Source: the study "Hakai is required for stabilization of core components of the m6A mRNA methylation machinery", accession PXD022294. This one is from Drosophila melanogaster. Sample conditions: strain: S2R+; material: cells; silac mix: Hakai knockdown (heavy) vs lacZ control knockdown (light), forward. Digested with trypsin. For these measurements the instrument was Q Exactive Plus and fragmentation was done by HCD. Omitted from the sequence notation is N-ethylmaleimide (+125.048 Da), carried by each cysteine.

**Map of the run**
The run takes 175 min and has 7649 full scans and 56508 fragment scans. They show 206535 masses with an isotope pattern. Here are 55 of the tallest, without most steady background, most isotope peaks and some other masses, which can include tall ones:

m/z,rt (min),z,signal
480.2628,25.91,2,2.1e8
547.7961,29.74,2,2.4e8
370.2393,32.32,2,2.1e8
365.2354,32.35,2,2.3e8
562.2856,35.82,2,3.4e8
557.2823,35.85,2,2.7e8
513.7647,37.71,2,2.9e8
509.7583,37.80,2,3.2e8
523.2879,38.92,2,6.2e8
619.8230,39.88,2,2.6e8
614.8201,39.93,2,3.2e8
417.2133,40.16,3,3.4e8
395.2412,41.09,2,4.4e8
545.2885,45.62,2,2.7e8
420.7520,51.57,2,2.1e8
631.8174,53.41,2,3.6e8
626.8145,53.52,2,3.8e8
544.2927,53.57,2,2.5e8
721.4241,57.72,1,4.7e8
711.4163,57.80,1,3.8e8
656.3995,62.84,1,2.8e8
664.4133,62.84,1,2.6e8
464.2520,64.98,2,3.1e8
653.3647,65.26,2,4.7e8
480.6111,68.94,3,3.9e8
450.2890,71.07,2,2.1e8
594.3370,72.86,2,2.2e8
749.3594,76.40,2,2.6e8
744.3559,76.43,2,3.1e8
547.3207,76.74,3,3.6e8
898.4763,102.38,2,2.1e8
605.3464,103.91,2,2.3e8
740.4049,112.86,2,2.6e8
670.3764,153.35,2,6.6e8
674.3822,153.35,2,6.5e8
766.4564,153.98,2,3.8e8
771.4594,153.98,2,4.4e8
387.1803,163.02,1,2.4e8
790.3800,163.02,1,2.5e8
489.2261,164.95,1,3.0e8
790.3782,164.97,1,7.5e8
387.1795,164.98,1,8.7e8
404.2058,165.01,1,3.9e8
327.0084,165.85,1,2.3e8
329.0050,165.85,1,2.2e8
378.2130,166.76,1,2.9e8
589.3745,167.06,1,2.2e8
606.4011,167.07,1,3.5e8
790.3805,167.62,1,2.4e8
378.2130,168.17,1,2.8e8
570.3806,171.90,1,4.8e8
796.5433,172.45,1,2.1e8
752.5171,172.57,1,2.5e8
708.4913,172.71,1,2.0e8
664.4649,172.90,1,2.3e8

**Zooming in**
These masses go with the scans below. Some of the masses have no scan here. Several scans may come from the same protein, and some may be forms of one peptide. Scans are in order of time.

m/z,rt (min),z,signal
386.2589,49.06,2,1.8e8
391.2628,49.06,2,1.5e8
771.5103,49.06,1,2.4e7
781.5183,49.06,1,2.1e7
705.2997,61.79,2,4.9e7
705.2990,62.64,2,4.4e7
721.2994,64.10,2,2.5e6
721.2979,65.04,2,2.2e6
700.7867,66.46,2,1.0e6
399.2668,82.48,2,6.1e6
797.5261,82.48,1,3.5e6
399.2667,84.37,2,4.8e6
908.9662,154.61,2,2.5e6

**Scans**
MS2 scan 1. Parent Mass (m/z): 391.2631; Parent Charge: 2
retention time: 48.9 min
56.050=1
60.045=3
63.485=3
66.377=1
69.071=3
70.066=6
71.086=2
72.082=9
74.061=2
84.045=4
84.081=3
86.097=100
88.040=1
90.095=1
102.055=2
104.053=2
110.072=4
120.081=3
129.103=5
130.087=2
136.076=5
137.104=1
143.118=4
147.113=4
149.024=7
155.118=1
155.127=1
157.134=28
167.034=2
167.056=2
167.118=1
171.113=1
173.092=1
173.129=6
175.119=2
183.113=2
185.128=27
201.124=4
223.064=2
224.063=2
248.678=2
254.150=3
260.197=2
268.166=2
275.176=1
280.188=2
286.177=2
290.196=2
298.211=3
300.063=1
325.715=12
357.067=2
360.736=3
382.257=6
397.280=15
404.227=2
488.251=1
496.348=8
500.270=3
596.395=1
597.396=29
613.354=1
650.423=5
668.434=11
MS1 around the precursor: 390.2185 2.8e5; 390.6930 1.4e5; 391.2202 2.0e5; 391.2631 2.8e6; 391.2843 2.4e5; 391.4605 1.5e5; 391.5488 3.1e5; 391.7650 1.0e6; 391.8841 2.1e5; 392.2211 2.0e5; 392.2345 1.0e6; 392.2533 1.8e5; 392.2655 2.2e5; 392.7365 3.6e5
First choice: IATVVIR(+10), 99%
Protein: T-complex protein 1 subunit theta (CCT8, Q7K3J0)
Peak labels: 298.21 y2, 397.28 y3, 496.35 y4, 248.68 y4^2, 668.43 y6, 185.13 b2, 286.18 b3, 597.40 b6, 290.20 y5-18^2, 650.42 y6-18, 325.72 y6-18^2, 167.12 b2-18, 268.17 b3-18, 157.13 a2, 382.26 parent-18^2, 173.09 internal-AT, 173.13 internal-TV-28, 183.11 internal-TV-18, 201.12 internal-TV, 72.08 imm(V), 74.06 imm(T), 86.10 imm(L/I)

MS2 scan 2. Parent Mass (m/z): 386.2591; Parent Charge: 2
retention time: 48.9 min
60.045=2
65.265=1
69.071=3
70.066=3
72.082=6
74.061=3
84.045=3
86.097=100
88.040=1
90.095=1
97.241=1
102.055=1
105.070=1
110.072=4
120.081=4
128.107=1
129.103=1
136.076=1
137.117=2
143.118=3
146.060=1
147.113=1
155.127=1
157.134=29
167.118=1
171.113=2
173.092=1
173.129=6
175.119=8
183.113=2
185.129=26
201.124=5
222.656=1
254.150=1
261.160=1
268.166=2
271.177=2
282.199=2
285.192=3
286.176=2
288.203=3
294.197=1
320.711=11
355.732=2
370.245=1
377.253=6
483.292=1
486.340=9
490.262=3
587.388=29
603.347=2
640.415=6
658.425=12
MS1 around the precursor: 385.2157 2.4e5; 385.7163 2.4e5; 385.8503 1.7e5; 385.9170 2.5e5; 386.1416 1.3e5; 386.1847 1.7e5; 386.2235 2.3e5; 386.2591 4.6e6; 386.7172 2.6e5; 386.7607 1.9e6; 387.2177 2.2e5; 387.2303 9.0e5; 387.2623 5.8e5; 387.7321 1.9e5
Relative to scan 1, the neutral mass is about 10.01 Da lighter. The peaks in common include scan 1's b2 and b3. Shifted by that mass: that scan's y2 to 288.20, y4 to 486.34, y6 to 658.43.
First choice: IATVVIR, 95%
Protein: T-complex protein 1 subunit theta (CCT8, Q7K3J0)
Peak labels: 175.12 y1, 288.20 y2, 486.34 y4, 587.39 y5, 294.20 y5^2, 658.43 y6, 185.13 b2, 286.18 b3, 271.18 y2-17, 370.25 y3-17, 285.19 y5-18^2, 640.42 y6-18, 320.71 y6-18^2, 167.12 b2-18, 268.17 b3-18, 157.13 a2, 377.25 parent-18^2, 173.09 internal-AT, 173.13 internal-TV-28, 183.11 internal-TV-18, 201.12 internal-TV, 72.08 imm(V), 74.06 imm(T), 86.10 imm(L/I)

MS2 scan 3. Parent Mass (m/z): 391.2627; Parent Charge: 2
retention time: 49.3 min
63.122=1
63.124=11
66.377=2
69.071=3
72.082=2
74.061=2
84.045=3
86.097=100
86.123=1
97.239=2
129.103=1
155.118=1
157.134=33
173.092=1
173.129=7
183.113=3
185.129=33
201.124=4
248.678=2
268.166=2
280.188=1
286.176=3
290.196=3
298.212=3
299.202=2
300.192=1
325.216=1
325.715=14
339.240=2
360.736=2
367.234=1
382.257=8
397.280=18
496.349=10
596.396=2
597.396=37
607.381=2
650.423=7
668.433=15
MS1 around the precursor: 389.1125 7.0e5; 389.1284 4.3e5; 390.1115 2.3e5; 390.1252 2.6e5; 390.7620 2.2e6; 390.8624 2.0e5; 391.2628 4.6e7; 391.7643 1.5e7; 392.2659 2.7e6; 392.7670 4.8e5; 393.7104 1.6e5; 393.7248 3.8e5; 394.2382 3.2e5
Same precursor as scan 1 and at about the same time. Shared peaks include that scan's b2, b3, b6, y2, y3, y4, y4^2 and y6.
First choice: IATVVIR(+10), 99%
Protein: T-complex protein 1 subunit theta (CCT8, Q7K3J0)
Peak labels: 298.21 y2, 397.28 y3, 496.35 y4, 248.68 y4^2, 299.20 y5^2, 668.43 y6, 185.13 b2, 286.18 b3, 597.40 b6, 290.20 y5-18^2, 650.42 y6-18, 325.72 y6-18^2, 268.17 b3-18, 367.23 b4-18, 157.13 a2, 382.26 parent-18^2, 173.09 internal-AT, 173.13 internal-TV-28, 183.11 internal-TV-18, 201.12 internal-TV, 300.19 internal-TVV, 72.08 imm(V), 74.06 imm(T), 86.10 imm(L/I)

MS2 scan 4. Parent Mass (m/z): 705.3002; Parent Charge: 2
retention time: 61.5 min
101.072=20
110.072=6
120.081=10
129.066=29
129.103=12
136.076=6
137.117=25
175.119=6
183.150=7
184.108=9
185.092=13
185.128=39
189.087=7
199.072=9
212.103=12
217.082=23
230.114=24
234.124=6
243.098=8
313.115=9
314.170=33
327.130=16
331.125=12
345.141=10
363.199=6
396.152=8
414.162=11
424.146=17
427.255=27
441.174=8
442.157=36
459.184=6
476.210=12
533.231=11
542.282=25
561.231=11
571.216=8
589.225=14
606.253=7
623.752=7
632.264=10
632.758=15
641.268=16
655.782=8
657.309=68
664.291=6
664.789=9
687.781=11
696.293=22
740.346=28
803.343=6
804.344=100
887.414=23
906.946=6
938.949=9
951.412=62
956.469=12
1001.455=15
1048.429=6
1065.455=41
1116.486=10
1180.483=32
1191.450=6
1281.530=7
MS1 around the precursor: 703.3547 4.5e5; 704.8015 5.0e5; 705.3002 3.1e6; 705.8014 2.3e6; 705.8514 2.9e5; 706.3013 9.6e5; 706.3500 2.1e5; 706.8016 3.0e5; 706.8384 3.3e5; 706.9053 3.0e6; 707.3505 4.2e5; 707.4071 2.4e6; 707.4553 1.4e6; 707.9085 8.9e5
First choice: GATDNFM(ox)DDIER(+10), 99%
Protein: T-complex protein 1 subunit theta (CCT8, Q7K3J0)
Peak labels: 185.13 y1, 314.17 y2, 427.26 y3, 542.28 y4, 657.31 y5, 804.34 y6, 951.41 y7, 476.21 y7^2, 1065.46 y8, 533.23 y8^2, 1180.48 y9, 1281.53 y10, 641.27 y10^2, 129.07 b2, 230.11 b3, 345.14 b4, 459.18 b5, 606.25 b6, 740.35 y6-64, 887.41 y7-64, 1001.46 y8-64, 1048.43 y8-17, 1116.49 y9-64, 632.26 y10-18^2, 632.76 y10-17^2, 212.10 b3-18, 327.13 b4-18, 441.17 b5-18, 442.16 b5-17, 589.23 b6-17, 101.07 a2, 696.29 parent-18^2, 189.09 internal-TD-28, 199.07 internal-TD-18, 217.08 internal-TD, 313.12 internal-TDN-18, 331.13 internal-TDN, 120.08 imm(F)

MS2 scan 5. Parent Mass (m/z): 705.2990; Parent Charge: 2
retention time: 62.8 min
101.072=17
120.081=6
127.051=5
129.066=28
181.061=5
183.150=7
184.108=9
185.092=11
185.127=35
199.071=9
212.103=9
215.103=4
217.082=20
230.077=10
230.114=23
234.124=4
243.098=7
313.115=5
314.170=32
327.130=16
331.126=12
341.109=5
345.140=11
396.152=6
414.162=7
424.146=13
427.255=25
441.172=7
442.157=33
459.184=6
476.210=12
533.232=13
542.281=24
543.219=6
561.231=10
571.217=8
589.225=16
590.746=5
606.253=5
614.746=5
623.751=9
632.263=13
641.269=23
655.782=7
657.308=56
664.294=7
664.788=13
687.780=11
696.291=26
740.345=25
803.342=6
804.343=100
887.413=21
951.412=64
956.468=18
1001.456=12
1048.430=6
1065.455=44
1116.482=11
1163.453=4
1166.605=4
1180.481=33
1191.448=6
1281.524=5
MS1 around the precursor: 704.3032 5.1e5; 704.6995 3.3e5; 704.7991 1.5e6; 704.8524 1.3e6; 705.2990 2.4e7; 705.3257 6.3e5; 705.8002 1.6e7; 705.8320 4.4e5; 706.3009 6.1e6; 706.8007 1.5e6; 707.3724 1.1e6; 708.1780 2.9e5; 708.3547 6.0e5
Same precursor as scan 4. The peaks in common include that scan's y6, y7, y7^2, y8, y8^2, y9, y10 and y10^2.
First choice: GATDNFM(ox)DDIER(+10), 99%
Protein: T-complex protein 1 subunit theta (CCT8, Q7K3J0)
Peak labels: 185.13 y1, 314.17 y2, 427.26 y3, 542.28 y4, 657.31 y5, 804.34 y6, 951.41 y7, 476.21 y7^2, 1065.46 y8, 533.23 y8^2, 1180.48 y9, 590.75 y9^2, 1281.52 y10, 641.27 y10^2, 129.07 b2, 230.11 b3, 345.14 b4, 459.18 b5, 606.25 b6, 740.35 y6-64, 887.41 y7-64, 1001.46 y8-64, 1048.43 y8-17, 1116.48 y9-64, 1163.45 y9-17, 632.26 y10-18^2, 212.10 b3-18, 327.13 b4-18, 441.17 b5-18, 442.16 b5-17, 589.23 b6-17, 101.07 a2, 696.29 parent-18^2, 199.07 internal-TD-18, 217.08 internal-TD, 230.08 internal-DN, 313.12 internal-TDN-18, 331.13 internal-TDN, 120.08 imm(F)

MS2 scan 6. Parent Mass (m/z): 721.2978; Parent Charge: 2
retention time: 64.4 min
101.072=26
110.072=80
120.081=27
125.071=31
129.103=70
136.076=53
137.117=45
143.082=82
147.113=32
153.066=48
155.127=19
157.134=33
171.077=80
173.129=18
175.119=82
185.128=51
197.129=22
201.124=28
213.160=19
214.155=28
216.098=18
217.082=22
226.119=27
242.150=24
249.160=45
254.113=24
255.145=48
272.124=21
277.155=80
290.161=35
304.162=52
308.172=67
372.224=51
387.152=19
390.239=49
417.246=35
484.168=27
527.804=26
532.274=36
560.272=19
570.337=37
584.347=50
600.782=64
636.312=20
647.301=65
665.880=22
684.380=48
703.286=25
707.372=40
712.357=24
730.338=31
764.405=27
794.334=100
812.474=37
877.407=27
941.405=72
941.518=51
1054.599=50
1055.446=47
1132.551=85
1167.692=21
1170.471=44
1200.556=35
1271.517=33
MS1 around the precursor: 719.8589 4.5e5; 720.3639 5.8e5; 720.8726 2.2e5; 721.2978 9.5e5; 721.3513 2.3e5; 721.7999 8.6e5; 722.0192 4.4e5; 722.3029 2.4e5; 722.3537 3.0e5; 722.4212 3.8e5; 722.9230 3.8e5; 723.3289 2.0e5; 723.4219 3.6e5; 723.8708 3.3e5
First choice: (ac)-GATDNFM(ox)DDIER, 80%
Protein: T-complex protein 1 subunit theta (CCT8, Q7K3J0), if the peptide is right
Peak labels: 175.12 y1, 304.16 y2, 417.25 y3, 532.27 y4, 647.30 y5, 794.33 y6, 941.41 y7, 1055.45 y8, 1170.47 y9, 1271.52 y10, 171.08 b2, 272.12 b3, 387.15 b4, 730.34 y6-64, 877.41 y7-64, 153.07 b2-18, 254.11 b3-18, 484.17 b5-17, 143.08 a2, 120.08 imm(F)

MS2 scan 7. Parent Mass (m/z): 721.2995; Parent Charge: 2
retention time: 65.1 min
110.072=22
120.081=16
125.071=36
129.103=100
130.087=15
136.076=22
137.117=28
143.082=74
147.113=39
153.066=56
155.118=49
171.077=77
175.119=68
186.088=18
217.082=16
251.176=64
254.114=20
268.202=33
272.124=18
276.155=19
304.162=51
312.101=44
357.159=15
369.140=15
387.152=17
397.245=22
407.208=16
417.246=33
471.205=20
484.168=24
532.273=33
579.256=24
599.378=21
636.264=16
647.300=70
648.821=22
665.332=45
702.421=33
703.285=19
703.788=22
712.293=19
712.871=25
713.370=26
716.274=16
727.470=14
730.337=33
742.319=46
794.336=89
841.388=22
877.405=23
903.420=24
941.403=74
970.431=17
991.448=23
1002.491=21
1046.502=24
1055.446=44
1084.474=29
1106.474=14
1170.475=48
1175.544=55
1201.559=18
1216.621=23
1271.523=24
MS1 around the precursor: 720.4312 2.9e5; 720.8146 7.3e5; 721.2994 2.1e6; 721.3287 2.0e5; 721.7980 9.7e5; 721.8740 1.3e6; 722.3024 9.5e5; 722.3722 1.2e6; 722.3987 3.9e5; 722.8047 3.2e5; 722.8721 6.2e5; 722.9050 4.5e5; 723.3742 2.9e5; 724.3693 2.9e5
First choice: (ac)-GATDNFM(ox)DDIER, 80%
Protein: T-complex protein 1 subunit theta (CCT8, Q7K3J0), if the peptide is right
Peak labels: 175.12 y1, 304.16 y2, 417.25 y3, 532.27 y4, 647.30 y5, 794.34 y6, 941.40 y7, 471.21 y7^2, 1055.45 y8, 1170.48 y9, 1271.52 y10, 636.26 y10^2, 171.08 b2, 272.12 b3, 387.15 b4, 730.34 y6-64, 877.41 y7-64, 991.45 y8-64, 1106.47 y9-64, 153.07 b2-18, 254.11 b3-18, 369.14 b4-18, 484.17 b5-17, 143.08 a2, 712.29 parent-18^2, 217.08 internal-TD, 120.08 imm(F)

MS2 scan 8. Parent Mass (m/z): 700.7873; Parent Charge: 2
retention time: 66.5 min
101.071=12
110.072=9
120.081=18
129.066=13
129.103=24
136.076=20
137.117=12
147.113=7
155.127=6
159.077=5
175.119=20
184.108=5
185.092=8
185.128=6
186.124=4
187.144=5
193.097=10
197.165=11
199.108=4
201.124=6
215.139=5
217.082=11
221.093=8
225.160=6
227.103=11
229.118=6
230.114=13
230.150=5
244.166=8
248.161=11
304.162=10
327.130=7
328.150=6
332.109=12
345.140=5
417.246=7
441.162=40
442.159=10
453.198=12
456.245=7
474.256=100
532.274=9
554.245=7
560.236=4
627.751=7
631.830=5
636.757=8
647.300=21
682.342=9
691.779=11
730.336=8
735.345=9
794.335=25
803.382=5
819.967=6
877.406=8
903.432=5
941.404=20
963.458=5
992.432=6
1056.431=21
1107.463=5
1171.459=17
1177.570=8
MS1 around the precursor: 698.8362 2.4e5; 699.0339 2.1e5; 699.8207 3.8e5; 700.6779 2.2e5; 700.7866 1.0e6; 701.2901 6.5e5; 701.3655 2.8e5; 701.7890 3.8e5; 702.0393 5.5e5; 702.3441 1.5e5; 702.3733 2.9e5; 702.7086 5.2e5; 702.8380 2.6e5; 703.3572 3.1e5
Compared with scan 5, the neutral mass is about 9.02 Da lighter. Shared peaks include scan 5's b2, b3 and b4. Shifted by that mass, divided by the ion's charge: that scan's y8 to 1056.43, y9 to 1171.46, y10^2 to 636.76.
First choice: GATDN(deam)FM(ox)DDIER, 99%
Protein: T-complex protein 1 subunit theta (CCT8, Q7K3J0)
Peak labels: 175.12 y1, 304.16 y2, 417.25 y3, 532.27 y4, 647.30 y5, 794.34 y6, 941.40 y7, 1056.43 y8, 1171.46 y9, 636.76 y10^2, 129.07 b2, 230.11 b3, 345.14 b4, 730.34 y6-64, 877.41 y7-64, 992.43 y8-64, 1107.46 y9-64, 627.75 y10-18^2, 327.13 b4-18, 442.16 b5-18, 101.07 a2, 691.78 parent-18^2, 332.11 internal-TDN(deam), 120.08 imm(F)

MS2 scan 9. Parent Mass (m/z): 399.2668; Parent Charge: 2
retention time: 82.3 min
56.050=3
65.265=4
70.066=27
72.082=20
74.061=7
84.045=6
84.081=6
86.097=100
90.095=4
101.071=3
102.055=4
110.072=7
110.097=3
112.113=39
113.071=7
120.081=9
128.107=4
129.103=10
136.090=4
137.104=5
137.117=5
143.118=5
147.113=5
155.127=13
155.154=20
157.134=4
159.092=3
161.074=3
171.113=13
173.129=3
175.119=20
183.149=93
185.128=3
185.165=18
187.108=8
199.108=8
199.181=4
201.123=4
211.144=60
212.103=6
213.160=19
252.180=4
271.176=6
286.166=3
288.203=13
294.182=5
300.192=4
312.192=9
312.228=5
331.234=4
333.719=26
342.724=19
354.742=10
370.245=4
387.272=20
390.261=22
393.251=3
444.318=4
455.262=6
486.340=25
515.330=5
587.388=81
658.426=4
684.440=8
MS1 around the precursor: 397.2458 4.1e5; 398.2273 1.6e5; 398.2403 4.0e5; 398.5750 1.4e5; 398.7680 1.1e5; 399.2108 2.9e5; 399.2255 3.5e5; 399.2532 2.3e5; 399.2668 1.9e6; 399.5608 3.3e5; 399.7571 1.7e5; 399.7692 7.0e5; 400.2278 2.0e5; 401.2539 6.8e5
Relative to scan 2, this peptide measures about 26.02 Da heavier. Shared peaks include scan 2's y1, y2, y4, y5 and y6. Moved by the same mass: scan 2's b2 to 211.14, b3 to 312.19.
First choice: (+26)-IATVVIR, 85%
Protein: T-complex protein 1 subunit theta (CCT8, Q7K3J0)
Peak labels: 175.12 y1, 288.20 y2, 387.27 y3, 486.34 y4, 587.39 y5, 658.43 y6, 211.14 b2, 312.19 b3, 271.18 y2-17, 370.25 y3-17, 294.18 b3-18, 393.25 b4-18, 112.11 a1, 183.15 a2, 390.26 parent-18^2, 173.13 internal-TV-28, 185.17 internal-VI-28, 201.12 internal-TV, 213.16 internal-VI, 300.19 internal-TVV, 312.23 internal-VVI, 72.08 imm(V), 74.06 imm(T), 86.10 imm(L/I)

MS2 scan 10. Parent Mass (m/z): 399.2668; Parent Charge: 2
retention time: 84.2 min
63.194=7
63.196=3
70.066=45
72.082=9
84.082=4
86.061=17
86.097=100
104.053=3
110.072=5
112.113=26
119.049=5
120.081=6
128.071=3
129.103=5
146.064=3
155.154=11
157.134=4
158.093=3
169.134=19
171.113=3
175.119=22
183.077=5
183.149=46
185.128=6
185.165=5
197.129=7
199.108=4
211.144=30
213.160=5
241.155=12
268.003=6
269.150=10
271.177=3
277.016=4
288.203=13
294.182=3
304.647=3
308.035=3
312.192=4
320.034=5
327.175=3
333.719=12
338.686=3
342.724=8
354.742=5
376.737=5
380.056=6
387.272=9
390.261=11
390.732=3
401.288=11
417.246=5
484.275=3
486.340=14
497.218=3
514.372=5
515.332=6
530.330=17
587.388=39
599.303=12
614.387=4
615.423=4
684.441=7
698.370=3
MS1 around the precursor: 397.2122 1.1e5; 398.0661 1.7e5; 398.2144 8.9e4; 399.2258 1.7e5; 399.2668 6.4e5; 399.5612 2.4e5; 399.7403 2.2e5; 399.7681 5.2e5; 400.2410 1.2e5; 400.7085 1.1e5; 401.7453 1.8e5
First choice: unidentified

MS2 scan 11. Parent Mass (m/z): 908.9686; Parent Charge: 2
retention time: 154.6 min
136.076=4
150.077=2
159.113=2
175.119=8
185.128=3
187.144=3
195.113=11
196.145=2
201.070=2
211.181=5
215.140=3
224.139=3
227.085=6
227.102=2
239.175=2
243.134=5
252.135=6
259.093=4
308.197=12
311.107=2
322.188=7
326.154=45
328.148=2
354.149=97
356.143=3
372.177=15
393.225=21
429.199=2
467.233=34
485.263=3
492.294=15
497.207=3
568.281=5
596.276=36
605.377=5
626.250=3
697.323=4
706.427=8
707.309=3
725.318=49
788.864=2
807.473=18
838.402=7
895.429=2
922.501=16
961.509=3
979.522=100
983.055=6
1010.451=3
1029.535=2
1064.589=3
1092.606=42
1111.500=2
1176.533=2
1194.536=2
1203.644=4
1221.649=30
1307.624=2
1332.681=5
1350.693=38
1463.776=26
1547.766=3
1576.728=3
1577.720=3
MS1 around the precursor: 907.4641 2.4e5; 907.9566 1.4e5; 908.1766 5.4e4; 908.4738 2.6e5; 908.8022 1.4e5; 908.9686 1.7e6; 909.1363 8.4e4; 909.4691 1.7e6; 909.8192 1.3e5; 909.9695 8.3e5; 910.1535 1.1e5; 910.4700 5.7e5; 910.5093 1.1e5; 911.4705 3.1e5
First choice: (+26)-VCIEELGDTTIVAFR, 90%
Protein: T-complex protein 1 subunit theta (CCT8, Q7K3J0)
Peak labels: 175.12 y1, 322.19 y2, 393.23 y3, 492.29 y4, 605.38 y5, 706.43 y6, 807.47 y7, 922.50 y8, 979.52 y9, 1092.61 y10, 1221.65 y11, 1350.69 y12, 1463.78 y13, 354.15 b2, 467.23 b3, 596.28 b4, 725.32 b5, 838.40 b6, 895.43 b7, 1010.45 b8, 1111.50 b9, 961.51 y9-18, 1203.64 y11-18, 1332.68 y12-18, 707.31 b5-18, 1194.54 b10-18, 1307.62 b11-18, 326.15 a2, 568.28 a4, 697.32 a5, 187.14 internal-TI-28, 215.14 internal-TI, 243.13 internal-IE, 259.09 internal-EE, 372.18 internal-IEE, 429.20 internal-EELG, 485.26 internal-IEEL

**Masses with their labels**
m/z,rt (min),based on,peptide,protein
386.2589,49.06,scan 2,IATVVIR,CCT8
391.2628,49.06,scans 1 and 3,IATVVIR(+10),CCT8
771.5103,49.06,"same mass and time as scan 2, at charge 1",IATVVIR,CCT8
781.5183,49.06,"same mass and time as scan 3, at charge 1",IATVVIR(+10),CCT8
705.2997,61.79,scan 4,GATDNFM(ox)DDIER(+10),CCT8
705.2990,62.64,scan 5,GATDNFM(ox)DDIER(+10),CCT8
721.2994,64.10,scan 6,(ac)-GATDNFM(ox)DDIER (uncertain),"CCT8, if the peptide is right"
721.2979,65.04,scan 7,(ac)-GATDNFM(ox)DDIER (uncertain),"CCT8, if the peptide is right"
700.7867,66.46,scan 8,GATDN(deam)FM(ox)DDIER,CCT8
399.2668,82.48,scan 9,(+26)-IATVVIR,CCT8
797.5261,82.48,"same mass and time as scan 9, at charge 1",(+26)-IATVVIR,CCT8
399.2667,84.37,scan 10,no label,-
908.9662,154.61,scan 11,(+26)-VCIEELGDTTIVAFR,CCT8

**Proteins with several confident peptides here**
- Scans 1, 2, 3, 4, 5, 8, 9 and 11: 3 peptides of T-complex protein 1 subunit theta (CCT8, Q7K3J0). These scans cover residues 350-364 and 372-390 of its 546 residues. Scans 6 and 7 may belong here too.